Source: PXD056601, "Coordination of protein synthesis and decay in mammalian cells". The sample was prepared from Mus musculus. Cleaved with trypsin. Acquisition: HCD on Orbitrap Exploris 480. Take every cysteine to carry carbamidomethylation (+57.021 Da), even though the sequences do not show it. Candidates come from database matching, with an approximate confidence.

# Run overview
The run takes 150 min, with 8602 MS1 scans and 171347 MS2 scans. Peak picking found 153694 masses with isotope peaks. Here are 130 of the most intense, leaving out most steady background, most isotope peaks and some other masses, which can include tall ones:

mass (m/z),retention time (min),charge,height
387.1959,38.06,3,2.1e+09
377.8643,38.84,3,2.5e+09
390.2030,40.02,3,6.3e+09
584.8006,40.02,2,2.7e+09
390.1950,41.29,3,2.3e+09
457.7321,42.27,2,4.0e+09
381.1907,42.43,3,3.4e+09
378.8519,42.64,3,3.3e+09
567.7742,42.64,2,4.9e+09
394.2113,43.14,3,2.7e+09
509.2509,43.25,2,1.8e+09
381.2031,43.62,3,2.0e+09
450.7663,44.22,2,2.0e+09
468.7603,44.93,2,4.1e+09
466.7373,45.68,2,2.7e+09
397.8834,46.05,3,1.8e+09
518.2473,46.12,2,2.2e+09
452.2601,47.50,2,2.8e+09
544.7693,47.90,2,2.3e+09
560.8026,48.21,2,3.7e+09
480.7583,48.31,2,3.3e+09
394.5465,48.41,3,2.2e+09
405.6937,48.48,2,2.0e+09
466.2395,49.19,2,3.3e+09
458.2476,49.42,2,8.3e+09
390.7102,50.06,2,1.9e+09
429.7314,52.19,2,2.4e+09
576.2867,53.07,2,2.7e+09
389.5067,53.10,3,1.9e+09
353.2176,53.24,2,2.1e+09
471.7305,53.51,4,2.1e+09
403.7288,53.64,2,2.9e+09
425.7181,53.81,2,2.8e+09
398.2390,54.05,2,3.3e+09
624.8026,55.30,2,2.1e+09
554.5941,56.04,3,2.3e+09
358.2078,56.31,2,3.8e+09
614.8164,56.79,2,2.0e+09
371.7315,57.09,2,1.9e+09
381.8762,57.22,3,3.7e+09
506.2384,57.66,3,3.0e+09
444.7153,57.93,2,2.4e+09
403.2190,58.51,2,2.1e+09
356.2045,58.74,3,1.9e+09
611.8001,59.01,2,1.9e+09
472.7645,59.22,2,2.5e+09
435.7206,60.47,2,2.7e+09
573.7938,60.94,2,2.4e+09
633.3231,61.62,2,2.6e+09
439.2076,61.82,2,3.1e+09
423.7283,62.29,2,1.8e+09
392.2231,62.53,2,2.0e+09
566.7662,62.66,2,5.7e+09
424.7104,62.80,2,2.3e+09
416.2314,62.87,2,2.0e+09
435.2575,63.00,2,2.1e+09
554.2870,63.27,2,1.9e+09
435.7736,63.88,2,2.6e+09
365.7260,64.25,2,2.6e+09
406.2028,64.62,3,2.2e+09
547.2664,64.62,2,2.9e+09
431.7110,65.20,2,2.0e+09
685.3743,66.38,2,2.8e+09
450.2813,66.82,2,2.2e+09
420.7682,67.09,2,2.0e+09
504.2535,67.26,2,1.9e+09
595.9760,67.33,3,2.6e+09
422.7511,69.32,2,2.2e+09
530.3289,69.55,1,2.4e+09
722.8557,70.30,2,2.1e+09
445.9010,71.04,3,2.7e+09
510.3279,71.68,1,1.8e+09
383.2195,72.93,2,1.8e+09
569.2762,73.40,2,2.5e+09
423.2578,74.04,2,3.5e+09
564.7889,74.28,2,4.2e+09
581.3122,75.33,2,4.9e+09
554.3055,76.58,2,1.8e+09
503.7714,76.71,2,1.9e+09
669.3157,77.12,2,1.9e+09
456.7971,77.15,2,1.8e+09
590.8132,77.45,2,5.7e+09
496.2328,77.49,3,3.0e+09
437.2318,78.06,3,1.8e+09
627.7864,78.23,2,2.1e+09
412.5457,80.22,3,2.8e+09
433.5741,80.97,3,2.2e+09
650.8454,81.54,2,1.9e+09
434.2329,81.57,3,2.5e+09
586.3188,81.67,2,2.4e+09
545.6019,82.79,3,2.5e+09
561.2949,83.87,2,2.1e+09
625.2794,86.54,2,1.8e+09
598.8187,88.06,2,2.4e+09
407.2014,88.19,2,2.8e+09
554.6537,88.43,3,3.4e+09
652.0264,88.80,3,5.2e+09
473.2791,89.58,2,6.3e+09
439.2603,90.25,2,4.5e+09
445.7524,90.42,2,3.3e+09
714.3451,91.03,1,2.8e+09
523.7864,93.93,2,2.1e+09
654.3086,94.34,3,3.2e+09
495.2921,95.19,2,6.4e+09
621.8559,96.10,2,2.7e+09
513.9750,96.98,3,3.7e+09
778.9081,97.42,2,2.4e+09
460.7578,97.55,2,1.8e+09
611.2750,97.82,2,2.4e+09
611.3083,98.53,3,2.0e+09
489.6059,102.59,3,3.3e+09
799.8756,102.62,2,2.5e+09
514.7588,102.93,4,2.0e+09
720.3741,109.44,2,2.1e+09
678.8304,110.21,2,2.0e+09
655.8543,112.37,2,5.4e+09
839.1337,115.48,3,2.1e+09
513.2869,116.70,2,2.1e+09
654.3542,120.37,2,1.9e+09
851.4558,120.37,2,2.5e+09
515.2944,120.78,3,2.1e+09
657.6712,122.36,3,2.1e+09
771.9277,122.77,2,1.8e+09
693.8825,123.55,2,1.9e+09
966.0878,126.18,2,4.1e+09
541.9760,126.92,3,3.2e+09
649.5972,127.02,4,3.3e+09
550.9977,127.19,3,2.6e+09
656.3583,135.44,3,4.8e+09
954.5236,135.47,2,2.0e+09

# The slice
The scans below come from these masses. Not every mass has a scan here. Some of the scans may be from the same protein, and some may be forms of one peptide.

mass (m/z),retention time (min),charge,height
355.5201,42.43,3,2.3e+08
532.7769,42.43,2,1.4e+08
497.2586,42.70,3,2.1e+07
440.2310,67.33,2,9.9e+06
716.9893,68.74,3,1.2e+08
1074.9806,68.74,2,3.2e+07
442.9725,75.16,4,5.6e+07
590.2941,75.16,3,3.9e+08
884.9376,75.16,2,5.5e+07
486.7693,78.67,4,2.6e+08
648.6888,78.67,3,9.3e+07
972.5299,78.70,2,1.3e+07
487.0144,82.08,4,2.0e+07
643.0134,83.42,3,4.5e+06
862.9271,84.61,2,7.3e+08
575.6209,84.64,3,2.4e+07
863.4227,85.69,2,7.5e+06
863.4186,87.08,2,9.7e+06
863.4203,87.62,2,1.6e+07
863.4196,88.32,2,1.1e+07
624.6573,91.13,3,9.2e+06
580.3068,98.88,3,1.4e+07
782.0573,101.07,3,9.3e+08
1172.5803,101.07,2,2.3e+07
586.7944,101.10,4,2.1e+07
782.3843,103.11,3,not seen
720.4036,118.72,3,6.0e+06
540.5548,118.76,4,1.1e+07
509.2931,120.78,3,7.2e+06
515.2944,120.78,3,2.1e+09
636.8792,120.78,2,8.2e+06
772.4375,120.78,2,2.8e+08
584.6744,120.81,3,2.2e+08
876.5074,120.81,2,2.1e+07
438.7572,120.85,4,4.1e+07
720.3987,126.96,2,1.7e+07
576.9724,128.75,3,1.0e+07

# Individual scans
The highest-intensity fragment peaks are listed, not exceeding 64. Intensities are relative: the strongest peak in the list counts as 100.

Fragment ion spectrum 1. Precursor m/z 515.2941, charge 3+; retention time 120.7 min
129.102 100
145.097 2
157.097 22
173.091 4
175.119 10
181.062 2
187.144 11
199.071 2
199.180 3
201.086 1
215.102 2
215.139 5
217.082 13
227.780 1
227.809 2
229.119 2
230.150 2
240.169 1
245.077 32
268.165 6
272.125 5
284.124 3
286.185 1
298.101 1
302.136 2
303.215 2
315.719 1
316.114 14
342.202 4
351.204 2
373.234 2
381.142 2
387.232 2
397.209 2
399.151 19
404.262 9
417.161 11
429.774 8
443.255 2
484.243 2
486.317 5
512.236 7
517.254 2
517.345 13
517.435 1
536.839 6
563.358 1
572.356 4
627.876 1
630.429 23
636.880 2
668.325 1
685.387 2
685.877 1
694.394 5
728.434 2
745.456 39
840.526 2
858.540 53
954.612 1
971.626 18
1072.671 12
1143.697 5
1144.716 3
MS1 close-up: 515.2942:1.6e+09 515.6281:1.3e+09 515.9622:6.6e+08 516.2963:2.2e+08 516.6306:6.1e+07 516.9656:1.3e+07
Assignments:
129.102  a2
145.097  internal AT-CO
157.097  b2
173.091  internal AT
175.119  y1
187.144  internal TI-CO
201.086  internal EA
215.102  internal VD
215.139  internal TI
217.082  internal DE-CO
229.119  internal ID
230.150  internal TK
245.077  internal DE
272.125  b3
284.124  internal EAT-H2O
286.185  y2-NH3
298.101  internal DEA-H2O
302.136  internal EAT
303.215  y2
315.719  y5^2
316.114  internal DEA
342.202  internal IID
373.234  y6^2
387.232  y3-NH3
404.262  y3
417.161  internal DEAT
429.774  y7^2
486.317  y8^2
517.345  y4
536.839  y9^2
563.358  y10-H2O^2
572.356  y10^2
627.876  y11-H2O^2
630.429  y5
636.880  y11^2
668.325  b7-H2O
685.387  b13^2
685.877  y12-NH3^2
694.394  y12^2
728.434  y6-NH3
745.456  y6
840.526  y7-H2O
858.540  y7
971.626  y8
1072.671  y9
ID: GVDEATIIDILTKR - 99%

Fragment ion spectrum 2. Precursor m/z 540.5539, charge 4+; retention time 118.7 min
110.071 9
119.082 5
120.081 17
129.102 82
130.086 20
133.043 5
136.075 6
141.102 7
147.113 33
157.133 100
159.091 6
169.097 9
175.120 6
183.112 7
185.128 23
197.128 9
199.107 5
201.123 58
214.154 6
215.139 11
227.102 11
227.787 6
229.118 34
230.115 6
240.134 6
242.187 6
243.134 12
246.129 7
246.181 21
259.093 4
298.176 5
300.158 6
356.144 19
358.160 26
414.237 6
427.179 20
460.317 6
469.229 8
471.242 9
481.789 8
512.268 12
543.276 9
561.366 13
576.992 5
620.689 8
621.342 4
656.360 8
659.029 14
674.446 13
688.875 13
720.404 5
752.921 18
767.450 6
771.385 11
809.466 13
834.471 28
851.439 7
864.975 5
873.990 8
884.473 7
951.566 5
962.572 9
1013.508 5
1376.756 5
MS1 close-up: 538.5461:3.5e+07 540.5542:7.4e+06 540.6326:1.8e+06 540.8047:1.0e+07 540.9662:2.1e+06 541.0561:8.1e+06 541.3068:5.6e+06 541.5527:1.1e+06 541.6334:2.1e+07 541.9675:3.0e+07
Assignments:
129.102  y1-H2O
130.086  y1-NH3
133.043  imm. C(cam)
147.113  y1
157.133  a2
185.128  b2
197.128  internal LT-H2O
201.123  internal LD-CO
215.139  internal LT
229.118  internal LD
242.187  internal LK
243.134  internal LE
246.181  y2
300.158  b3
358.160  internal DLE
414.237  internal LKGD
460.317  y4
471.242  internal LDLE
481.789  y8^2
561.366  y5
620.689  y16^3
659.029  y17^3
674.446  y6
688.875  y12^2
720.404  parent^3
752.921  y13^2
809.466  y14^2
834.471  y7
864.975  y15-H2O^2
873.990  y15^2
962.572  y8
1376.756  y12
ID: ALDLELKGDIEKCLTTIVK - 99%

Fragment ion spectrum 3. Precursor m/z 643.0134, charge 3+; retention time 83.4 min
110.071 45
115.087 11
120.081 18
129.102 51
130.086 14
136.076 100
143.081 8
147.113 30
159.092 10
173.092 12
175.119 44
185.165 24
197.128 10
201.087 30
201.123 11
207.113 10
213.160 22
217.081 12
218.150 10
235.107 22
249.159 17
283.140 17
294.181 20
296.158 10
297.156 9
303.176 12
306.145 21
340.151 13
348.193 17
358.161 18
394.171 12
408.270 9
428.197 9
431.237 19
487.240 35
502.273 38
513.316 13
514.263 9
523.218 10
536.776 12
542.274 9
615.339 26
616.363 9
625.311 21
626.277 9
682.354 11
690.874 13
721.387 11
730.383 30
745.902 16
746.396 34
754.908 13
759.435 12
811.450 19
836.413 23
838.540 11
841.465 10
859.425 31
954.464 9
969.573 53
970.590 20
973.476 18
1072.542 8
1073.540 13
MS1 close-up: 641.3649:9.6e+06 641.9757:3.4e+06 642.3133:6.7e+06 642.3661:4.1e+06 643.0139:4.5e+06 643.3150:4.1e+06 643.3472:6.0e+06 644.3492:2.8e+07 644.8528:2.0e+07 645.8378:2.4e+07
Assignments:
115.087  a2
129.102  y1-H2O
130.086  y1-NH3
136.076  imm. Y
143.081  b2
147.113  y1
283.140  internal N[Ammonia-loss]GK
306.145  b3
340.151  internal LDE-H2O
348.193  internal AYL
358.161  internal LDE
690.874  y12^2
745.902  y13-H2O^2
746.396  y13-NH3^2
754.908  y13^2
759.435  y6
811.450  y14^2
969.573  y8
ID: AAYLQEN[Ammonia-loss]GKPLDEVLRK - 35%; alternatively something unlisted - 65%

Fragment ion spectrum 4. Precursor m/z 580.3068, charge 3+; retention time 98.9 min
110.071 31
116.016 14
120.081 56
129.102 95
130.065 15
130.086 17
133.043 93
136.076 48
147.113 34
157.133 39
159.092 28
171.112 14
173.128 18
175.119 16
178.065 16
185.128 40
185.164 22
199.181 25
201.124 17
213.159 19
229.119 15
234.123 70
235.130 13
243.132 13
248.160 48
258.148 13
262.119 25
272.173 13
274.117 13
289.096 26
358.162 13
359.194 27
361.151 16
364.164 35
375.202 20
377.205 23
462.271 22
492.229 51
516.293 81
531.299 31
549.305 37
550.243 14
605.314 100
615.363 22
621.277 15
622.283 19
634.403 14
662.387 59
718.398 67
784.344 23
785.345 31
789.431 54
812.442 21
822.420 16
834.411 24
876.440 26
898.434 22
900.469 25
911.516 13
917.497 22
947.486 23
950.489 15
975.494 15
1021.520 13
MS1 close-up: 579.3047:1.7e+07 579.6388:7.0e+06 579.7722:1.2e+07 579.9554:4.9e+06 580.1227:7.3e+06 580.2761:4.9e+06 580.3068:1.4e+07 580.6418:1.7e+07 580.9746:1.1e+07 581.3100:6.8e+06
Assignments:
129.102  y1-H2O
130.086  y1-NH3
133.043  imm. C(cam)
136.076  imm. Y
147.113  y1
248.160  y2
358.162  internal LDE
359.194  y3-H2O
361.151  internal SLC
377.205  y3
462.271  b4
492.229  y4
531.299  b5-H2O
549.305  b5
605.314  y5
662.387  b6
718.398  y6
789.431  y7
822.420  b7
900.469  y8-NH3
917.497  y8
950.489  b8
1021.520  b9
ID: KYGISLCQAILDETK - 99%
Probably mixed in: NFLYAWCGK [z=2] - b2 262.119, y3 364.164, b3 375.202, y4 550.243, y5 621.277, y6 784.344

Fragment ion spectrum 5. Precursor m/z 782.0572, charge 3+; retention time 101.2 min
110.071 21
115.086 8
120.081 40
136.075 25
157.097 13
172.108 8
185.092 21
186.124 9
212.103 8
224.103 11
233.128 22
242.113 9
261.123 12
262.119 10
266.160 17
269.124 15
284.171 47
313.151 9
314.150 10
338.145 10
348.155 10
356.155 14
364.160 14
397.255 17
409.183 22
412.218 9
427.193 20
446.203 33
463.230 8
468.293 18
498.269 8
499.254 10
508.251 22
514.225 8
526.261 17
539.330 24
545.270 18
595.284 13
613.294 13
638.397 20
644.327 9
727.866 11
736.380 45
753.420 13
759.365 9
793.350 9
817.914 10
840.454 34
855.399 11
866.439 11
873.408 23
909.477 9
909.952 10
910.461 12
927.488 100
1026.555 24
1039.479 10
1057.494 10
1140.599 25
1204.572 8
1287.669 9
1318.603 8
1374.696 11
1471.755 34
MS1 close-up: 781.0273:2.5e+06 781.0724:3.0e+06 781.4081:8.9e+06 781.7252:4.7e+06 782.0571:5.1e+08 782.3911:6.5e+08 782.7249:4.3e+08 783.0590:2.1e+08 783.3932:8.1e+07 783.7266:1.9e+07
Assignments:
110.071  imm. H
120.081  imm. F
136.075  imm. Y
157.097  internal SP-CO
185.092  internal SP
212.103  b3
224.103  internal PGS-H2O
233.128  internal PY-CO
242.113  internal PGS
261.123  internal PY
262.119  internal FN
266.160  y2-H2O
269.124  b4
284.171  y2
313.151  internal PGSA
338.145  b5-H2O
348.155  internal SPY
356.155  b5
397.255  y3
409.183  b6-H2O
412.218  y8-NH3^2
427.193  b6
446.203  internal PSFN
468.293  y4
498.269  a7
508.251  b7-H2O
526.261  b7
539.330  y5
545.270  internal PSFNV
595.284  b8-H2O
613.294  b8
638.397  y6
727.866  y14-NH3^2
736.380  y14^2
753.420  y7
817.914  y15^2
840.454  y8
855.399  b10-H2O
866.439  y16^2
873.408  b10
909.477  y9-H2O
909.952  y17^2
910.461  y9-NH3
927.488  y9
1026.555  y10
1039.479  b12-H2O
1057.494  b12
1140.599  y11
1204.572  b13
1287.669  y12
1318.603  b14
1374.696  y13
1471.755  y14
ID: GGPGSAVSPYPSFNVSSDVAALHK - 99%

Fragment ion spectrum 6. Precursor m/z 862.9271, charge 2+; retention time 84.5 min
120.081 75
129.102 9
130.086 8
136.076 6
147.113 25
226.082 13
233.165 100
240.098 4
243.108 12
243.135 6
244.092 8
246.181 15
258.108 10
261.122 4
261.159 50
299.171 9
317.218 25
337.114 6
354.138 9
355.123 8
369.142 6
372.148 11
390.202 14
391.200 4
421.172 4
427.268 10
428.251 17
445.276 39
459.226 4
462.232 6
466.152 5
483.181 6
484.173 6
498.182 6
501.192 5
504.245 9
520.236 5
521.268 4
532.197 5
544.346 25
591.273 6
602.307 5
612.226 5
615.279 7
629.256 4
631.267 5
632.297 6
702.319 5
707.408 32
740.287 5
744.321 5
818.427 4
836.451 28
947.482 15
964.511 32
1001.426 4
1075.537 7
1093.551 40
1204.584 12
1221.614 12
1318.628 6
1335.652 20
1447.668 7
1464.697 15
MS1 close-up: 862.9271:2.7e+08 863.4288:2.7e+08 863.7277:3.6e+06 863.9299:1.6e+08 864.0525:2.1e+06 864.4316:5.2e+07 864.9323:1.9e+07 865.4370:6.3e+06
Assignments:
120.081  imm. F
129.102  y1-H2O
130.086  y1-NH3
136.076  imm. Y
147.113  y1
226.082  internal EN-H2O
233.165  a2
240.098  internal QE-H2O
243.108  internal NQ
243.135  internal LE
244.092  internal EN
246.181  y2
258.108  internal QE
261.159  b2
299.171  internal VQA
317.218  y3
390.202  b3
391.200  internal YVQ
421.172  internal QEY
427.268  y4-H2O
428.251  y4-NH3
445.276  y4
462.232  internal YVQA
501.192  internal ENQE
504.245  b4
520.236  internal QEYV
544.346  y5
602.307  y10-H2O^2
615.279  b5-NH3
707.408  y6
744.321  b6-NH3
836.451  y7
947.482  y8-NH3
964.511  y8
1001.426  b8-NH3
1075.537  y9-H2O
1093.551  y9
1204.584  y10-NH3
1221.614  y10
1318.628  y11-NH3
1335.652  y11
1447.668  y12-NH3
1464.697  y12
ID: FLENQEQEYVQAVK - 99%

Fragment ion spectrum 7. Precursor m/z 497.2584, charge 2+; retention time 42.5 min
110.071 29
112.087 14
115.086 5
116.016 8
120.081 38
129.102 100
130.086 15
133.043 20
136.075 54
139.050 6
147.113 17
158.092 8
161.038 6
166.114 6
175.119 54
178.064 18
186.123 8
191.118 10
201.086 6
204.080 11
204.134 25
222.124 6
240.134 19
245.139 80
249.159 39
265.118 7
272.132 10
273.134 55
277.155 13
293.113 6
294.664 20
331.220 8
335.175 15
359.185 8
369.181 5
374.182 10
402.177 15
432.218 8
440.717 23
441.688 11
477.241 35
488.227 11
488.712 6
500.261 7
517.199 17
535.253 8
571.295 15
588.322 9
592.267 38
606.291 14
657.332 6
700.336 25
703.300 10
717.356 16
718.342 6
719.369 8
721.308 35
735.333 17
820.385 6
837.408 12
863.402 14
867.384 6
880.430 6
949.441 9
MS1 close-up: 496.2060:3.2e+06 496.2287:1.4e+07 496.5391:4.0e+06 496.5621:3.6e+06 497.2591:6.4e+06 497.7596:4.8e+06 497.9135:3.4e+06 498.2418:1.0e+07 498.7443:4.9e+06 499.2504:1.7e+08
Assignments:
112.087  imm. R-NH3
136.075  imm. Y
158.092  y1-NH3
175.119  y1
249.159  a2
277.155  b2
294.664  y5^2
331.220  y2
359.185  y6^2
440.717  y7^2
500.261  y4-NH3
571.295  y5-NH3
588.322  y5
700.336  y6-NH3
863.402  y7-NH3
880.430  y7
ID: LYEAGERR - 99%

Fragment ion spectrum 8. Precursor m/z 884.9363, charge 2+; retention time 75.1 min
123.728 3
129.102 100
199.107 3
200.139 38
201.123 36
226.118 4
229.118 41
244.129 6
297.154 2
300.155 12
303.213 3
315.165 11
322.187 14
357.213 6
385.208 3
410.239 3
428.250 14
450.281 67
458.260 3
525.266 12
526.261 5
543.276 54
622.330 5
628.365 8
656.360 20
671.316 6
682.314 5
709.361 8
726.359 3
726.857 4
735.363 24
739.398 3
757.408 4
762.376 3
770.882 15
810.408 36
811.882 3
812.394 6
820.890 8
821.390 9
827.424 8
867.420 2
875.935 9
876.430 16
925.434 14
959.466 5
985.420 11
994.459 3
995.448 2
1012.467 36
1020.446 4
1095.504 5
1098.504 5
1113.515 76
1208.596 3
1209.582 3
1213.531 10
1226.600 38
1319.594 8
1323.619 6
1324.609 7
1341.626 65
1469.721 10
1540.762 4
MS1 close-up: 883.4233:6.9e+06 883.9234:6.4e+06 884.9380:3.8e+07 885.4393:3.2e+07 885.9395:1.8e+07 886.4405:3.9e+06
Assignments:
129.102  y1-H2O
200.139  internal AK
201.123  a2
229.118  b2
244.129  internal KD
300.155  b3
303.213  y2
315.165  internal AKD
357.213  internal KDI
410.239  b4-H2O
428.250  b4
450.281  y3
458.260  internal KDIT
525.266  b5-H2O
543.276  b5
622.330  y5
628.365  a6
656.360  b6
671.316  y12^2
709.361  y6
726.359  y13-H2O^2
726.857  y13-NH3^2
735.363  y13^2
739.398  b7-H2O
757.408  b7
762.376  y14-NH3^2
770.882  y14^2
810.408  y7
811.882  b15^2
827.424  y15^2
875.935  parent-H2O^2
876.430  parent-NH3^2
925.434  y8
959.466  b9
994.459  y9-H2O
995.448  y9-NH3
1012.467  y9
1095.504  y10-H2O
1113.515  y10
1208.596  y11-H2O
1209.582  y11-NH3
1226.600  y11
1319.594  b13
1323.619  y12-H2O
1324.609  y12-NH3
1341.626  y12
1469.721  y13
1540.762  y14
ID: DLAKDITSDTSGDFRK - 99%

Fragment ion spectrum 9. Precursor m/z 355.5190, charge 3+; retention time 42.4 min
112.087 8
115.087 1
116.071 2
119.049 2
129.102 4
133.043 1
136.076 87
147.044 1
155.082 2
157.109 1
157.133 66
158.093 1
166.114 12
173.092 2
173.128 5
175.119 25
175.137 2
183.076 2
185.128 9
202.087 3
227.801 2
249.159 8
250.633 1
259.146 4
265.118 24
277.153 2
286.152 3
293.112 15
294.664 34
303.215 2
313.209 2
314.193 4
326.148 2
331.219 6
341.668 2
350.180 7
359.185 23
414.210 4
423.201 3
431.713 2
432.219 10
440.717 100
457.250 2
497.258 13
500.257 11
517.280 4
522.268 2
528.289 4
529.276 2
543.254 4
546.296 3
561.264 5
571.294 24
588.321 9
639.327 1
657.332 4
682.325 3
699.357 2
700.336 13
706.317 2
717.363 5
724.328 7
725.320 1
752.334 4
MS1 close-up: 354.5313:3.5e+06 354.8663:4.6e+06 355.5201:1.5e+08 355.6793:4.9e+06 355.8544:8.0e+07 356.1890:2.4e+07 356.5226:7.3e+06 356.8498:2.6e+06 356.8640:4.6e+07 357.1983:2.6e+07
Compared with scan 7, the neutral mass is about 71.03 Da heavier. Recurring here: that scan's y1, y2, y5, y5^2, y6^2 and y7^2.
Assignments:
112.087  imm. R-NH3
136.076  imm. Y
157.109  y1-H2O
157.133  a2
158.093  y1-NH3
166.114  y2^2
175.119  y1
185.128  b2
249.159  internal LY-CO
250.633  y4-NH3^2
259.146  y4^2
265.118  internal YE-CO
277.153  internal LY
286.152  y5-NH3^2
293.112  internal YE
294.664  y5^2
313.209  y2-H2O
314.193  y2-NH3
331.219  y2
350.180  y6-H2O^2
359.185  y6^2
414.210  internal AGER
431.713  y7-H2O^2
440.717  y7^2
497.258  y8^2
500.257  y4-NH3
517.280  y4
571.294  y5-NH3
588.321  y5
699.357  y6-H2O
700.336  y6-NH3
717.363  y6
ID: ALYEAGERR - 99%

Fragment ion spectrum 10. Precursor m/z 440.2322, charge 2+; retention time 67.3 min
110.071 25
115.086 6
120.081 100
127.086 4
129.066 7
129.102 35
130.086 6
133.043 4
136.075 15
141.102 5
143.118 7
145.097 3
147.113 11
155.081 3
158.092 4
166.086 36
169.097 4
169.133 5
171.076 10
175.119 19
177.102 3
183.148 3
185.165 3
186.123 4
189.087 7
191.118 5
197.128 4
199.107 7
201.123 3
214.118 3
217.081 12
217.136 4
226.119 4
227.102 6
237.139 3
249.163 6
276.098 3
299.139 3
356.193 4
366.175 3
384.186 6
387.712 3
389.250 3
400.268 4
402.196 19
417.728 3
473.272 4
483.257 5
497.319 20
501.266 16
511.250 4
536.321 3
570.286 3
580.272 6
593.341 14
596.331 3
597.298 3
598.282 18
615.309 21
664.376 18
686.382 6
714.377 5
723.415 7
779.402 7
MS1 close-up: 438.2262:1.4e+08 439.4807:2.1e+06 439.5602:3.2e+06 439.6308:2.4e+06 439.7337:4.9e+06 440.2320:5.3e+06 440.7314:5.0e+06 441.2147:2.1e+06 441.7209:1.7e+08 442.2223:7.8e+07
Assignments:
120.081  imm. F
166.086  y1
169.097  b2-NH3
186.123  b2
384.186  b4-H2O
402.196  b4
473.272  a5
483.257  b5-H2O
501.266  b5
597.298  b6-H2O
598.282  b6-NH3
615.309  b6
686.382  a7
714.377  b7
ID: KGTDVNVF - 98%

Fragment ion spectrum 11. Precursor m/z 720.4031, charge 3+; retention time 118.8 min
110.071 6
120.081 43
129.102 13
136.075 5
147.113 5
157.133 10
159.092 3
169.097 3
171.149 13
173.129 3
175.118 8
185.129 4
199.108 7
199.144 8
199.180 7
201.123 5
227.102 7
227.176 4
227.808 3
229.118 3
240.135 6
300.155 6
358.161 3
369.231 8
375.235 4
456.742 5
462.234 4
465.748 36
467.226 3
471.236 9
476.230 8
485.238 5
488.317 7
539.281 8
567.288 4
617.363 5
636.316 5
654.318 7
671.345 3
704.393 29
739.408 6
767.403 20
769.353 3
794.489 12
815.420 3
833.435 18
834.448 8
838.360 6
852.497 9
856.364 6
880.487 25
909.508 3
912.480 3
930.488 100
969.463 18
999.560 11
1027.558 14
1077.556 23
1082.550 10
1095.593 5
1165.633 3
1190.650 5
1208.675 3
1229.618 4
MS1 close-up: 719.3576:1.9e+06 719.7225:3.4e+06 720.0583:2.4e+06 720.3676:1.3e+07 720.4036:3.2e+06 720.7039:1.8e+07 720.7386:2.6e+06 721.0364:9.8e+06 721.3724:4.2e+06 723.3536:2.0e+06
Same neutral mass as scan 2, at another charge and at about the same time. Recurring here: scan 2's b2, b3 and y1.
Assignments:
129.102  y1-H2O
147.113  y1
157.133  a2
185.129  b2
300.155  b3
ID: ALDLELKGDIEKCLTTIVK - 60%; alternatively something unlisted - 40%
Probably mixed in: SDPRDPTSLLFPESELSIR [z=3] - y1 175.118, y3 375.235, y4 488.317, y5 617.363, y6 704.393, b7 769.353, y7 833.435, y8 930.488, b9 969.463, y9 1077.556, b10 1082.550, b11 1229.618

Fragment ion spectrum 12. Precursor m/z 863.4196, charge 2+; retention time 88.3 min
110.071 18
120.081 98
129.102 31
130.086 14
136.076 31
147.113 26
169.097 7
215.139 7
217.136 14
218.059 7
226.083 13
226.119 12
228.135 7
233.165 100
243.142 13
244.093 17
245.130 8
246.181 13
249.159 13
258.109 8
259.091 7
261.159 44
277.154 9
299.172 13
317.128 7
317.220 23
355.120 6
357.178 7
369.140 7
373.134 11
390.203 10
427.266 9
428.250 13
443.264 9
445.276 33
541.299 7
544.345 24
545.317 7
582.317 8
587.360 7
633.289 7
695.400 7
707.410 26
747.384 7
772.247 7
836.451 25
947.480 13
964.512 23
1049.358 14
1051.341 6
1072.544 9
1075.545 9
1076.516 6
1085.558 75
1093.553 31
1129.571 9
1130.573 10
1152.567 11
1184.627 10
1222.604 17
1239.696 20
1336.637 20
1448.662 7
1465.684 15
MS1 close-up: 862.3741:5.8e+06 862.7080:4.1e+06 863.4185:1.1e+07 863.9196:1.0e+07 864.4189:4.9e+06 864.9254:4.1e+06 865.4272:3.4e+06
Relative to scan 6, this peptide measures about 0.98 Da heavier. Recurring here: that scan's y2, y3, y4, y5, y6, y7, y8 and y9. Moved by the same mass: that scan's y10 to 1222.604, y11 to 1336.637, y12 to 1465.684.
Assignments:
120.081  imm. F
129.102  y1-H2O
130.086  y1-NH3
136.076  imm. Y
147.113  y1
226.083  internal EN-H2O
228.135  internal VQ
233.165  a2
244.093  internal EN
246.181  y2
258.109  internal EQ
259.091  internal Q[Deamidated]E
261.159  b2
299.172  internal VQA
317.220  y3
357.178  internal LEN
373.134  internal ENQ[Deamidated]
390.203  b3
427.266  y4-H2O
428.250  y4-NH3
445.276  y4
544.345  y5
633.289  b5
707.410  y6
836.451  y7
947.480  y8-NH3
964.512  y8
1075.545  y9-H2O
1076.516  y9-NH3
1093.553  y9
1222.604  y10
1336.637  y11
1448.662  y12-NH3
1465.684  y12
ID: FLENQ[Deamidated]EQEYVQAVK - 95%; alternatively FLEN[Deamidated]QEQEYVQAVK - 5%

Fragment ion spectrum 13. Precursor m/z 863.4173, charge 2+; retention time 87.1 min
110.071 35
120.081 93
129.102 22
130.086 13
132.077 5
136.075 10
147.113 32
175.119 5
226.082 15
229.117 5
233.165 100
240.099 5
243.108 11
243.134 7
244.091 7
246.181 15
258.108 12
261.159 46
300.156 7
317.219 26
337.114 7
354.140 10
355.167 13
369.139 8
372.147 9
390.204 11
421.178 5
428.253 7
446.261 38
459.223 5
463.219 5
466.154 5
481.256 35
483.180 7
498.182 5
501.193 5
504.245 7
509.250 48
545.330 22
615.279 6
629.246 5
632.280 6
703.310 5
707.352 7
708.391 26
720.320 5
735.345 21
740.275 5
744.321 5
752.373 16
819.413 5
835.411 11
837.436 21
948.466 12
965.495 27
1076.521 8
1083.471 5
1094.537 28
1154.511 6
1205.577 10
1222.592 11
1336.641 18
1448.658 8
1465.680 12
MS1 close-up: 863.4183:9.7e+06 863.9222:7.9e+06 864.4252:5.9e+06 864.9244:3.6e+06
Same precursor as scan 12. A modification may sit on another residue here, which would move the fragments between the two sites. Shared peaks include scan 12's b2, b3, y1, y2, y3, y10, y11 and y12.
Assignments:
120.081  imm. F
129.102  y1-H2O
130.086  y1-NH3
136.075  imm. Y
147.113  y1
226.082  internal EN-H2O
229.117  internal VQ[Deamidated]
233.165  a2
240.099  internal QE-H2O
243.108  internal NQ
243.134  internal LE
244.091  internal EN
246.181  y2
258.108  internal QE
261.159  b2
300.156  internal VQ[Deamidated]A
317.219  y3
390.204  b3
428.253  y4-H2O
446.261  y4
463.219  internal YVQ[Deamidated]A
501.193  internal ENQE
504.245  b4
545.330  y5
615.279  b5-NH3
708.391  y6
744.321  b6-NH3
837.436  y7
948.466  y8-NH3
965.495  y8
1076.521  y9-H2O
1094.537  y9
1205.577  y10-NH3
1222.592  y10
1336.641  y11
1448.658  y12-NH3
1465.680  y12
ID: FLENQEQEYVQ[Deamidated]AVK - 99%

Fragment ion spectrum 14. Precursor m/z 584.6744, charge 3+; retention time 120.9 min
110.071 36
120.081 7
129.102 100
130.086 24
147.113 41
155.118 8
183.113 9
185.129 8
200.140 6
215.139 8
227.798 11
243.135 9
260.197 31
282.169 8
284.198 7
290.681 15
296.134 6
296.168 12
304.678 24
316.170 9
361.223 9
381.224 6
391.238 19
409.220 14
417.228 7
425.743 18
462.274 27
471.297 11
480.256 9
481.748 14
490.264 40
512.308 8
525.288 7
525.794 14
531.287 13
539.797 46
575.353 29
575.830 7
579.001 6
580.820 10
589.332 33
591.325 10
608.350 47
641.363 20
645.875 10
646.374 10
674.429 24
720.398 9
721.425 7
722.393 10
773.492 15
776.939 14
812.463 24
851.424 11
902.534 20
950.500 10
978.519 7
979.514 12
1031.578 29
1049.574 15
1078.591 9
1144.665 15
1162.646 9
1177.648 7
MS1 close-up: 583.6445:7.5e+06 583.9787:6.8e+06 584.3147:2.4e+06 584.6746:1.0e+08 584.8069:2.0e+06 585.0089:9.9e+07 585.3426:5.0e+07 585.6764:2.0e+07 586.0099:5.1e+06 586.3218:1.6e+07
Assignments:
110.071  imm. H
129.102  y1-H2O
130.086  y1-NH3
147.113  y1
183.113  b2-NH3
185.129  internal AL
200.140  b2
215.139  internal LT
243.135  internal LE
260.197  y2
284.198  internal VLA
296.134  internal TGH
296.168  b6-NH3^2
304.678  b6^2
316.170  internal LAM
361.223  b7^2
391.238  y3
409.220  internal LTGH
417.228  b8-NH3^2
425.743  b8^2
462.274  y4
471.297  b5
481.748  b9-NH3^2
490.264  b9^2
531.287  b10-NH3^2
539.797  b10^2
575.353  y5
579.001  parent-NH3^3
580.820  b11-NH3^2
589.332  b11^2
591.325  b6-NH3
608.350  b6
641.363  y11^2
645.875  b12^2
646.374  b12^2 isotope
674.429  y6
720.398  y13^2
721.425  b7
773.492  y7
776.939  y14^2
812.463  y15^2
902.534  y8
979.514  b9
1031.578  y9
1078.591  b10
1144.665  y10
1177.648  b11
ID: KALTGHLEEVVLAMLK - 99%

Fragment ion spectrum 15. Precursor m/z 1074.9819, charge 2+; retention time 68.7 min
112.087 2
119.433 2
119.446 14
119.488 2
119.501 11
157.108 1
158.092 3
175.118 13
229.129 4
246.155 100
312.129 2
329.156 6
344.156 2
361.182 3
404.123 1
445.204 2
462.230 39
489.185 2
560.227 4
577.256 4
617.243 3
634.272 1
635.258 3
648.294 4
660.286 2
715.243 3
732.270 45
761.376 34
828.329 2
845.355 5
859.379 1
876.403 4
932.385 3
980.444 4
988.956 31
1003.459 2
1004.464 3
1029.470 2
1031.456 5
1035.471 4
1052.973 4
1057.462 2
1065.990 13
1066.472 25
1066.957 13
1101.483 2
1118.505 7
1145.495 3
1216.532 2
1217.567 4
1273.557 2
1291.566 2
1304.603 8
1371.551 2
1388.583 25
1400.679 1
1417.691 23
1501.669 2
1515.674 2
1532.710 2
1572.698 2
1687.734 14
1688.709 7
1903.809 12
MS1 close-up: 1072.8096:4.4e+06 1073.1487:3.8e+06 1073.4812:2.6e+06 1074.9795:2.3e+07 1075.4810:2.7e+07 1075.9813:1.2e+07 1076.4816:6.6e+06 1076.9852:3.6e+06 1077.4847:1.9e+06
Assignments:
112.087  imm. R-NH3
157.108  y1-H2O
158.092  y1-NH3
175.118  y1
229.129  y2-NH3
246.155  y2
312.129  b3-NH3
329.156  b3
344.156  y3-NH3
361.182  y3
404.123  internal CQD
445.204  y4-NH3
462.230  y4
489.185  b4
560.227  y5-NH3
577.256  y5
617.243  b5
648.294  y6
715.243  b6-NH3
732.270  b6
761.376  y7
828.329  b7-NH3
845.355  b7
859.379  y8-NH3
876.403  y8
932.385  b8
980.444  y17-NH3^2
988.956  y17^2
1003.459  a9
1004.464  y9
1031.456  b9
1066.472  parent-NH3^2
1101.483  y10-NH3
1118.505  y10
1145.495  b10
1217.567  y11
1273.557  b11
1304.603  y12
1371.551  b12-NH3
1388.583  b12
1417.691  y13
1501.669  b13
1515.674  y14-NH3
1532.710  y14
1572.698  b14
1687.734  b15
1903.809  b17
ID: GDRCQDLSVNQDLADTDAR - 99%

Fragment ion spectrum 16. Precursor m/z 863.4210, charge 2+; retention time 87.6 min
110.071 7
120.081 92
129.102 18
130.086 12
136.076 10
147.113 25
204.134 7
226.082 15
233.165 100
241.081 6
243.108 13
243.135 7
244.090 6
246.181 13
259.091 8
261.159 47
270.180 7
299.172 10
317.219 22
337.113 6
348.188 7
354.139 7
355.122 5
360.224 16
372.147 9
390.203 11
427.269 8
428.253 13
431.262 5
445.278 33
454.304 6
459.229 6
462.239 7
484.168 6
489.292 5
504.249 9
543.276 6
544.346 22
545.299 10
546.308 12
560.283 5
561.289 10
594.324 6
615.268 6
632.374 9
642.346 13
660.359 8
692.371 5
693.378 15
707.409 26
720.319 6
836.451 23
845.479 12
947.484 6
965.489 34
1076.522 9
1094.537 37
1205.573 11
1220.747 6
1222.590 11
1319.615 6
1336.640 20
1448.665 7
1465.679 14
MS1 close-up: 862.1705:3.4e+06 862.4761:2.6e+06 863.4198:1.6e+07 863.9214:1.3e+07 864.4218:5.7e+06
The same precursor as scan 12. A modification may sit on another residue here, which would move the fragments between the two sites. Shared peaks include scan 12's y3, y4, y5, y6, y7, y10, y11 and y12.
Assignments:
120.081  imm. F
129.102  y1-H2O
130.086  y1-NH3
136.076  imm. Y
147.113  y1
233.165  a2
241.081  internal EQ[Deamidated]-H2O
243.108  internal NQ
243.135  internal LE
246.181  y2
259.091  internal EQ[Deamidated]
261.159  b2
299.172  internal VQA
317.219  y3
390.203  b3
427.269  y4-H2O
428.253  y4-NH3
445.278  y4
504.249  b4
544.346  y5
707.409  y6
836.451  y7
947.484  y8-H2O
965.489  y8
1076.522  y9-H2O
1094.537  y9
1205.573  y10-NH3
1222.590  y10
1319.615  y11-NH3
1336.640  y11
1448.665  y12-NH3
1465.679  y12
ID: FLENQEQ[Deamidated]EYVQAVK - 99%

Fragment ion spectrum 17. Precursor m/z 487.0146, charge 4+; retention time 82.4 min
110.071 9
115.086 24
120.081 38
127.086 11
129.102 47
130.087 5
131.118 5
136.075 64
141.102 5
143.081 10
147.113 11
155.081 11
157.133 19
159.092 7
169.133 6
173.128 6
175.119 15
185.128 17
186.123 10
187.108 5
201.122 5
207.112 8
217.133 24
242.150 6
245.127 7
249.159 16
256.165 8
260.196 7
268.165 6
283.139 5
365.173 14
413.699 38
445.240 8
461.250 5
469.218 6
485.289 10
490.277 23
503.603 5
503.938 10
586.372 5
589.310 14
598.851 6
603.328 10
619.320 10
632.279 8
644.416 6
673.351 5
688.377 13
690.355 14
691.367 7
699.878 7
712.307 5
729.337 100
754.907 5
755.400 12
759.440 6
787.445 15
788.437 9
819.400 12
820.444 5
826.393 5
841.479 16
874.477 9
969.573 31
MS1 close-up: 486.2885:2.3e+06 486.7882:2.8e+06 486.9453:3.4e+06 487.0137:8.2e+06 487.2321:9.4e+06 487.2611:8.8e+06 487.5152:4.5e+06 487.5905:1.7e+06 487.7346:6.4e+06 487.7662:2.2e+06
Assignments:
115.086  a2
129.102  y1-H2O
130.087  y1-NH3
136.075  imm. Y
143.081  b2
147.113  y1
485.289  y8^2
644.416  y5
691.367  y12-NH3^2
699.878  y12^2
754.907  y13-H2O^2
755.400  y13-NH3^2
759.440  y6
820.444  y14^2
969.573  y8
ID: AAYLQEN[Deamidated]GKPLDEVLRK - 80%; alternatively something unlisted - 20%

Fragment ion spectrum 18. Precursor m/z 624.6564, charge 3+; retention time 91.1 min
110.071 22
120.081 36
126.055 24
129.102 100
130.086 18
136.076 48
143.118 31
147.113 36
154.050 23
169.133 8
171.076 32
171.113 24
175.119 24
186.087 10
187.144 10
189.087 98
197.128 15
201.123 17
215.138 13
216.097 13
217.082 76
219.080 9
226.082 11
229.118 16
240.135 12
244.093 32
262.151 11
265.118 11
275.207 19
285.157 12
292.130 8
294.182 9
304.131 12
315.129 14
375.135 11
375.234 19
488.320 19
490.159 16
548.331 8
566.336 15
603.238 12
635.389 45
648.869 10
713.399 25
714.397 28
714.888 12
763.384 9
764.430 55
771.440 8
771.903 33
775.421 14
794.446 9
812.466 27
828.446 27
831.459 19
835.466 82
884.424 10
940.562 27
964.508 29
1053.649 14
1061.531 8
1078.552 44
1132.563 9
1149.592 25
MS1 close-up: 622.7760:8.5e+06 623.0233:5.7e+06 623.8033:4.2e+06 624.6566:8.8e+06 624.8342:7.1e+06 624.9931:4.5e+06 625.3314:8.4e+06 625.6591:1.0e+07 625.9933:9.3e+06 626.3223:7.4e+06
Assignments:
120.081  imm. F
129.102  y1-H2O
130.086  y1-NH3
136.076  imm. Y
147.113  y1
189.087  a2
217.082  b2
275.207  y2
375.135  internal MNE
488.320  internal IKVF
490.159  internal DMNE
566.336  y4
648.869  y10^2
713.399  y5
714.397  y11^2
763.384  y12-NH3^2
771.903  y12^2
812.466  y6
828.446  y13^2
940.562  y7
1053.649  y8
ID: SEIDMNEIKVFYQKK - 99%

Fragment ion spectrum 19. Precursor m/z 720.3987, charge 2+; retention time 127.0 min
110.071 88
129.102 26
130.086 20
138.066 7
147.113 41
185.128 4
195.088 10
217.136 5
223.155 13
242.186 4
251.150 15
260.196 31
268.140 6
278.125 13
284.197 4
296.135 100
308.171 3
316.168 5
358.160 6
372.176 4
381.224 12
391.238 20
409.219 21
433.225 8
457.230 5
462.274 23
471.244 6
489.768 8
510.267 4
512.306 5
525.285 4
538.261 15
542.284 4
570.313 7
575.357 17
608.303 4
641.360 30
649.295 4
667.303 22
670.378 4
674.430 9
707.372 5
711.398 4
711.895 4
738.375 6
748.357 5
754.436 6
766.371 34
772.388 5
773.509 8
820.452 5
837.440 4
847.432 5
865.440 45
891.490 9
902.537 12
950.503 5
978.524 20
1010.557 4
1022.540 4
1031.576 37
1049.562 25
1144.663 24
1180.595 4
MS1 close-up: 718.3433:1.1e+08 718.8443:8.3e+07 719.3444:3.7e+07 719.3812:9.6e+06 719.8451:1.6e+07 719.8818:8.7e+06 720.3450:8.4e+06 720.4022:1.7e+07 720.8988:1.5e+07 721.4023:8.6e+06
Relative to scan 14, the neutral mass is about 312.22 Da lighter. Shared peaks include that scan's y3, y4, y5, y6, y8, y9, y10 and y11^2. Moved by the same mass, divided by the ion's charge: that scan's b6 to 296.135 (b3 here), b9 to 667.303 (b6 here), b10 to 766.371 (b7 here), b11 to 865.440 (b8 here), b11^2 to 433.225 (b8^2 here).
Assignments:
110.071  imm. H
129.102  y1-H2O
130.086  y1-NH3
147.113  y1
185.128  internal LA
195.088  internal GH
223.155  internal HL-CO
242.186  y2-H2O
251.150  internal HL
260.196  y2
268.140  a3
278.125  b3-H2O
284.197  internal VLA
296.135  b3
308.171  internal GHL
316.168  internal LAM
358.160  internal EEV
372.176  internal LEE
381.224  a4
391.238  y3
409.219  b4
433.225  b8^2
457.230  internal EEVV
462.274  y4
471.244  internal LEEV
489.768  b9^2
510.267  a5
525.285  b10^2
538.261  b5
575.357  y5
641.360  y11^2
649.295  b6-H2O
667.303  b6
674.430  y6
711.398  parent-H2O^2
711.895  parent-H2O^2 isotope
738.375  a7
748.357  b7-H2O
766.371  b7
837.440  a8
847.432  b8-H2O
865.440  b8
902.537  y8
978.524  b9
1031.576  y9
1049.562  b10
1144.663  y10
1180.595  b11
ID: TGHLEEVVLAMLK - 99%

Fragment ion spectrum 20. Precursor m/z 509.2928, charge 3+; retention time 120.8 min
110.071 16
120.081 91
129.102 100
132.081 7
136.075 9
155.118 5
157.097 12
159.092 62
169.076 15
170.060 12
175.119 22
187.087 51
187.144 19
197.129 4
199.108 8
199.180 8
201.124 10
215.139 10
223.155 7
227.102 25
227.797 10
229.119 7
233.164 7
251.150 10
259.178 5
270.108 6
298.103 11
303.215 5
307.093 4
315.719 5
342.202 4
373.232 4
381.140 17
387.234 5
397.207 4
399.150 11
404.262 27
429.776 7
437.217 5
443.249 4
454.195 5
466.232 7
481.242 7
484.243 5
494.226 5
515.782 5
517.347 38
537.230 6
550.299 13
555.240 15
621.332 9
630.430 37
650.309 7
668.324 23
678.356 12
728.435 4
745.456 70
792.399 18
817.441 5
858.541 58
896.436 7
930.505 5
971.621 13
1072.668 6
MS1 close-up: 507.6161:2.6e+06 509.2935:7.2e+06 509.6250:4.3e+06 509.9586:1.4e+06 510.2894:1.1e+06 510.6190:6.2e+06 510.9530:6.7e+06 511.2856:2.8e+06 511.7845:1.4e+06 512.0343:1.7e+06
Assignments:
129.102  a2
157.097  b2
175.119  y1
187.144  internal TI-CO
197.129  internal TI-H2O
201.124  internal ID-CO
215.139  internal TI
229.119  internal ID
259.178  y4^2
298.103  internal D[Dehydrated]EA
303.215  y2
315.719  y5^2
342.202  internal IID
373.232  y6^2
387.234  y3-NH3
399.150  internal D[Dehydrated]EAT
404.262  y3
429.776  y7^2
443.249  internal TIID
454.195  b5
517.347  y4
537.230  b6-H2O
555.240  b6
630.430  y5
650.309  b7-H2O
668.324  b7
728.435  y6-NH3
745.456  y6
858.541  y7
896.436  b9
971.621  y8
1072.668  y9
ID: GVD[Dehydrated]EATIIDILTKR - 45%; alternatively GVDE[Dehydrated]ATIIDILTKR - 35%; alternatively GVDEAT[Dehydrated]IIDILTKR - 5%

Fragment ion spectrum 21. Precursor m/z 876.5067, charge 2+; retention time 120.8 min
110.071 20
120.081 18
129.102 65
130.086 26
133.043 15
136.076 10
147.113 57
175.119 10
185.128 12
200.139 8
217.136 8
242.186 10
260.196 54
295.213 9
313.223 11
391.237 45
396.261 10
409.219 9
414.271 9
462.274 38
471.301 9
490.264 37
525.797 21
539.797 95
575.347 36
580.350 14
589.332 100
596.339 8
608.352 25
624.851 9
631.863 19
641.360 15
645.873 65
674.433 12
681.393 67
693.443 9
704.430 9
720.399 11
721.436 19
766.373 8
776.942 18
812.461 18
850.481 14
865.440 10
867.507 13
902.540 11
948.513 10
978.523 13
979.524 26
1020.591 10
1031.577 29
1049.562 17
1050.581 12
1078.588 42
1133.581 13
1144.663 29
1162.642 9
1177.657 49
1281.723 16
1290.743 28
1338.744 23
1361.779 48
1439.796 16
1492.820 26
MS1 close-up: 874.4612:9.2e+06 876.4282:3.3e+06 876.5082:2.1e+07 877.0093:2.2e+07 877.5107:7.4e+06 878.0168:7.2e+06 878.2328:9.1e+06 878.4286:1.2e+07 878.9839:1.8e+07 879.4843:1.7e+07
The same neutral mass as scan 14, at another charge and at about the same time. Recurring here: scan 14's y6, y8, y9, y10, y11^2, y13^2, y14^2 and y15^2.
Assignments:
110.071  imm. H
129.102  y1-H2O
130.086  y1-NH3
147.113  y1
185.128  internal AL
200.139  b2
242.186  y2-H2O
260.196  y2
295.213  b3-H2O
313.223  b3
391.237  y3
396.261  b4-H2O
409.219  internal LTGH
414.271  b4
462.274  y4
490.264  b9^2
539.797  b10^2
589.332  b11^2
608.352  b6
641.360  y11^2
645.873  b12^2
674.433  y6
681.393  b13^2
693.443  a7
720.399  y13^2
721.436  b7
776.942  y14^2
812.461  y15^2
850.481  b8
867.507  parent-H2O^2
902.540  y8
979.524  b9
1031.577  y9
1078.588  b10
1144.663  y10
1177.657  b11
1281.723  y11
1290.743  b12
1338.744  y12
1361.779  b13
1439.796  y13
1492.820  b14
ID: KALTGHLEEVVLAMLK - 99%

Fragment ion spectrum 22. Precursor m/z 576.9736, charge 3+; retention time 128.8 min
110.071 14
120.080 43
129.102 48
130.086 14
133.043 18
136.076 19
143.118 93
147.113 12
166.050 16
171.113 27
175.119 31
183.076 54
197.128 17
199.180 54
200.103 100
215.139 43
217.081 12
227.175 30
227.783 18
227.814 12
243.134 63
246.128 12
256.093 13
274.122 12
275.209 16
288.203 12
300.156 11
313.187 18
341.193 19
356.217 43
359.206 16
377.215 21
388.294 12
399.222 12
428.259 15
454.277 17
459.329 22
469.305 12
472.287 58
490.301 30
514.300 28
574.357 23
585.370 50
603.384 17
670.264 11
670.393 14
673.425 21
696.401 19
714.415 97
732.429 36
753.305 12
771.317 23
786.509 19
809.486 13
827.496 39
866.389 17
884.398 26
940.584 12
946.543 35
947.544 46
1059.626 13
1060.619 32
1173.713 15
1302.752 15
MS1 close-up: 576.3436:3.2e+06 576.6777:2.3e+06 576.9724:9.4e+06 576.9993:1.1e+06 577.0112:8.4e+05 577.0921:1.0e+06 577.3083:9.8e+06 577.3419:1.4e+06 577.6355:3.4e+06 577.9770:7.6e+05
Assignments: -
ID: no reliable match

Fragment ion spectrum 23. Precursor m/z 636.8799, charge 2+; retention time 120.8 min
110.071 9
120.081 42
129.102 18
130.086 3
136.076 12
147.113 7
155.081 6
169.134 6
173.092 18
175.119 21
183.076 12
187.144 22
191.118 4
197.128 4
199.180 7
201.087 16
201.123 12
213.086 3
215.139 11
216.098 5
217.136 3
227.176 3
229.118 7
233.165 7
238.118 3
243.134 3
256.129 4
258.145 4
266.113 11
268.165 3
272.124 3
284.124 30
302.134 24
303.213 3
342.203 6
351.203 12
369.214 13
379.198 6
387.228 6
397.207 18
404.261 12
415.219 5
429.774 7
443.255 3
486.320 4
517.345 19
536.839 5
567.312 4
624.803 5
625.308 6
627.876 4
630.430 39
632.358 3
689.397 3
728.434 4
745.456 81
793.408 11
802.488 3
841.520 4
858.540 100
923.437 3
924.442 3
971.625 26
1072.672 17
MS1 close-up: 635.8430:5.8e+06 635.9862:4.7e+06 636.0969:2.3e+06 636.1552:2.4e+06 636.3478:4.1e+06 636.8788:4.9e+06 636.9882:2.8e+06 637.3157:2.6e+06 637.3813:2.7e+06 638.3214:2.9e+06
Compared with scan 1, this peptide measures about 271.12 Da lighter. The two peak together, so the shorter may have broken off the longer in the ion source. Shared peaks include scan 1's y5, y6, y7, y7^2, y8, y8^2, y9 and y9^2.
Assignments:
173.092  a2
175.119  y1
183.076  b2-H2O
187.144  internal TI-CO
197.128  internal TI-H2O
199.180  internal II-CO
201.087  b2
201.123  internal ID-CO
215.139  internal TI
227.176  internal II
229.118  internal ID
284.124  b3-H2O
302.134  b3
303.213  y2
342.203  internal IID
397.207  b4-H2O
404.261  y3
415.219  b4
429.774  y7^2
486.320  y8^2
517.345  y4
536.839  y9^2
627.876  parent-H2O^2
630.430  y5
728.434  y6-NH3
745.456  y6
841.520  y7-NH3
858.540  y7
971.625  y8
1072.672  y9
ID: EATIIDILTKR - 99%

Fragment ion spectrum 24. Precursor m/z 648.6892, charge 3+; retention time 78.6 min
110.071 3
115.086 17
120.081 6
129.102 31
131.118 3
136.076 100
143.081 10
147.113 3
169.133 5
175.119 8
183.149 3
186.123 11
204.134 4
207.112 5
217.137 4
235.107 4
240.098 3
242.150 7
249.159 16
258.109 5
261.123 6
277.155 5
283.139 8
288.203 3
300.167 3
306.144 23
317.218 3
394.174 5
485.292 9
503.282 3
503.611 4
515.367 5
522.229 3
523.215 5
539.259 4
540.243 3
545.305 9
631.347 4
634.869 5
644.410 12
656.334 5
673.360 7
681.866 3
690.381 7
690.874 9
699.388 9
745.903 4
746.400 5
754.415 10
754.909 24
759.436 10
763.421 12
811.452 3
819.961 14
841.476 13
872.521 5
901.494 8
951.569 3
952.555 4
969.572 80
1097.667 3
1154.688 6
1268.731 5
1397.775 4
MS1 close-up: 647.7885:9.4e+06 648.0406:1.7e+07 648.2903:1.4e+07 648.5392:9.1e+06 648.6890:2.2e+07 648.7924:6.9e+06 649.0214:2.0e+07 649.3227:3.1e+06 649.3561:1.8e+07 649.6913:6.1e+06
Assignments:
115.086  a2
129.102  y1-H2O
136.076  imm. Y
143.081  b2
147.113  y1
186.123  internal GK
207.112  internal AY-CO
235.107  internal AY
240.098  internal QE-H2O
242.150  internal LQ
249.159  internal YL-CO
258.109  internal QE
277.155  internal YL
300.167  internal NGK
306.144  b3
485.292  y8^2
515.367  y4
634.869  y11^2
644.410  y5
690.381  y12-H2O^2
690.874  y12-NH3^2
699.388  y12^2
754.415  y13-H2O^2
754.909  y13-NH3^2
759.436  y6
763.421  y13^2
811.452  y14-NH3^2
819.961  y14^2
872.521  y7
901.494  y15^2
951.569  y8-H2O
969.572  y8
1097.667  y9
1154.688  y10
1268.731  y11
1397.775  y12
ID: AAYLQENGKPLDEVLRK - 99%

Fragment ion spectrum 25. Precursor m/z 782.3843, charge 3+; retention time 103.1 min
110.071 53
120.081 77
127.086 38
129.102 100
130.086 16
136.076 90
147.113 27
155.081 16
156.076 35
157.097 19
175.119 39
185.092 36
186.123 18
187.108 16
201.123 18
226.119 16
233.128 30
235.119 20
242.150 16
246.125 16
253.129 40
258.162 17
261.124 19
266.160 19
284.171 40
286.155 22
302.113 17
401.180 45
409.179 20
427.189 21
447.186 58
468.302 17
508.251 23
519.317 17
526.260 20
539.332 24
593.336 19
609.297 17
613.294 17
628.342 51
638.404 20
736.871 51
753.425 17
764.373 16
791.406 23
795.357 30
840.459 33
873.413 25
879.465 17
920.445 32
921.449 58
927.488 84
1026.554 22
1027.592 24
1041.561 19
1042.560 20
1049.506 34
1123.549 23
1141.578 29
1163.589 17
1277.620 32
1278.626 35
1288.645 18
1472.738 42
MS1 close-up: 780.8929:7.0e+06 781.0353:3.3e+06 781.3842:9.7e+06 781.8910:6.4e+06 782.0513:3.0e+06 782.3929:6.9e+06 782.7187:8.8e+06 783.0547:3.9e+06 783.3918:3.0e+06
Against scan 5, this peptide measures about 0.98 Da heavier. Recurring here: that scan's b10, y2, y5, y6, y7, y8, y9 and y10. Shifted by that mass, divided by the ion's charge: scan 5's y11 to 1141.578, y12 to 1288.645, y14 to 1472.738, y14^2 to 736.871.
Assignments:
110.071  imm. H
120.081  imm. F
129.102  y1-H2O
130.086  y1-NH3
136.076  imm. Y
147.113  y1
242.150  internal VAA
266.160  y2-H2O
284.171  y2
409.179  b6-H2O
427.189  b6
447.186  internal PSFN[Deamidated]
508.251  b7-H2O
526.260  b7
539.332  y5
613.294  b8
638.404  y6
736.871  y14^2
753.425  y7
840.459  y8
873.413  b10
927.488  y9
1026.554  y10
1141.578  y11
1288.645  y12
1472.738  y14
ID: GGPGSAVSPYPSFN[Deamidated]VSSDVAALHK - 98%

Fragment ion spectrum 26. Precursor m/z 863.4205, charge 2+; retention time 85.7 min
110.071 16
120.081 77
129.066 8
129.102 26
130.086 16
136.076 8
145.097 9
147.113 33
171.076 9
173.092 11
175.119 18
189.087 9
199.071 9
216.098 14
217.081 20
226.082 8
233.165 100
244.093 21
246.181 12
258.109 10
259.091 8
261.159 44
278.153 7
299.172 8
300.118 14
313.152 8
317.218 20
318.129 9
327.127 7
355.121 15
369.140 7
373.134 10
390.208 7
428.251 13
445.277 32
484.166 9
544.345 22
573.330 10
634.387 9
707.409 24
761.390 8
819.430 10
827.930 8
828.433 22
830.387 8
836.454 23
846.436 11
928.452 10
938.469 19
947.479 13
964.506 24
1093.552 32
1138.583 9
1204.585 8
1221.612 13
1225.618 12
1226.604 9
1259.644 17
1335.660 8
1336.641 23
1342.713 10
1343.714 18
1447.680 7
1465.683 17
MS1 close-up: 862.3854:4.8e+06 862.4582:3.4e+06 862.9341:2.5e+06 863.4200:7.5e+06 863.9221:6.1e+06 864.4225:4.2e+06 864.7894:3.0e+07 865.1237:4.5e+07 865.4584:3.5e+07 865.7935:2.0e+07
The same precursor as scan 16, but 2 min earlier. A modification may sit on another residue here, which would move the fragments between the two sites. Recurring here: scan 16's y2, y3, y4, y5, y6, y7, y11 and y12.
Assignments:
120.081  imm. F
129.102  y1-H2O
130.086  y1-NH3
136.076  imm. Y
147.113  y1
216.098  internal N[Deamidated]Q-CO
233.165  a2
244.093  internal N[Deamidated]Q
246.181  y2
258.109  internal QE
261.159  b2
299.172  internal VQA
317.218  y3
373.134  internal EN[Deamidated]Q
428.251  y4-NH3
445.277  y4
544.345  y5
707.409  y6
819.430  y7-NH3
836.454  y7
947.479  y8-NH3
964.506  y8
1093.552  y9
1204.585  y10-NH3
1221.612  y10
1336.641  y11
1447.680  y12-H2O
1465.683  y12
ID: FLEN[Deamidated]QEQEYVQAVK - 98%

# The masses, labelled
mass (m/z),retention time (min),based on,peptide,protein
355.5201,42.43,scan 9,ALYEAGERR,Anxa1
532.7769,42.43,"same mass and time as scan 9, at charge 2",ALYEAGERR,Anxa1
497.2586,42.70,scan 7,LYEAGERR,Anxa1
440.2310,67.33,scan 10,KGTDVNVF,Anxa1
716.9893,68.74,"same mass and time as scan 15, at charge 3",GDRCQDLSVNQDLADTDAR,Anxa1
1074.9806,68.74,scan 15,GDRCQDLSVNQDLADTDAR,Anxa1
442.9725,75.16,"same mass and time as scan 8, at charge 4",DLAKDITSDTSGDFRK,Anxa1
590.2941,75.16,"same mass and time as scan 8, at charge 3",DLAKDITSDTSGDFRK,Anxa1
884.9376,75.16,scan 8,DLAKDITSDTSGDFRK,Anxa1
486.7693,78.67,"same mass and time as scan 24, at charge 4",AAYLQENGKPLDEVLRK,Anxa1
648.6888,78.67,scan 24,AAYLQENGKPLDEVLRK,Anxa1
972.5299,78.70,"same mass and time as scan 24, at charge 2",AAYLQENGKPLDEVLRK,Anxa1
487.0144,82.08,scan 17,AAYLQEN[Deamidated]GKPLDEVLRK (uncertain),"Anxa1, if the peptide is right"
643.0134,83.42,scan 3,AAYLQEN[Ammonia-loss]GKPLDEVLRK (only a guess),"Anxa1, if the peptide is right"
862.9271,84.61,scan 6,FLENQEQEYVQAVK,Anxa1
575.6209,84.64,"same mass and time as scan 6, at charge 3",FLENQEQEYVQAVK,Anxa1
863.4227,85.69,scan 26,FLEN[Deamidated]QEQEYVQAVK,Anxa1
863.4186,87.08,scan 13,FLENQEQEYVQ[Deamidated]AVK,Anxa1
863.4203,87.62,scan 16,FLENQEQ[Deamidated]EYVQAVK,Anxa1
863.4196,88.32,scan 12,FLENQ[Deamidated]EQEYVQAVK (site uncertain),Anxa1
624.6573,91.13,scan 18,SEIDMNEIKVFYQKK,Anxa1
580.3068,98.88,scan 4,KYGISLCQAILDETK,Anxa1
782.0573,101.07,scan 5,GGPGSAVSPYPSFNVSSDVAALHK,Anxa1
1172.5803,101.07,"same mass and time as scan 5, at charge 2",GGPGSAVSPYPSFNVSSDVAALHK,Anxa1
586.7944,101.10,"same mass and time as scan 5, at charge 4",GGPGSAVSPYPSFNVSSDVAALHK,Anxa1
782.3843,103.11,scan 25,GGPGSAVSPYPSFN[Deamidated]VSSDVAALHK,Anxa1
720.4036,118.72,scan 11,ALDLELKGDIEKCLTTIVK (uncertain),"Anxa1, if the peptide is right"
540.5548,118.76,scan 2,ALDLELKGDIEKCLTTIVK,Anxa1
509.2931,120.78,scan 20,GVD[Dehydrated]EATIIDILTKR (site uncertain),Anxa1
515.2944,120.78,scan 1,GVDEATIIDILTKR,Anxa1
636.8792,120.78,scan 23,EATIIDILTKR,Anxa1
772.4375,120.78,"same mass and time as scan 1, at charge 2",GVDEATIIDILTKR,Anxa1
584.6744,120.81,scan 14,KALTGHLEEVVLAMLK,Anxa1
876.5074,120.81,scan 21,KALTGHLEEVVLAMLK,Anxa1
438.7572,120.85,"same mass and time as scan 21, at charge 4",KALTGHLEEVVLAMLK,Anxa1
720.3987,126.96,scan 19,TGHLEEVVLAMLK,Anxa1
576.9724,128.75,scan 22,unlabelled,-

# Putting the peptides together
- Scans 1, 2, 4, 5, 6, 7, 8, 9, 10, 12, 13, 14, 15, 16, 18, 19, 20, 21, 23, 24, 25 and 26: 15 peptides of Annexin A1 (Anxa1, P10107). These scans cover residues 13-26, 30-53, 59-72, 82-113, 163-178, 186-221, 251-269 and 304-332 of its 346 residues. Scans 3, 11 and 17 may belong here too.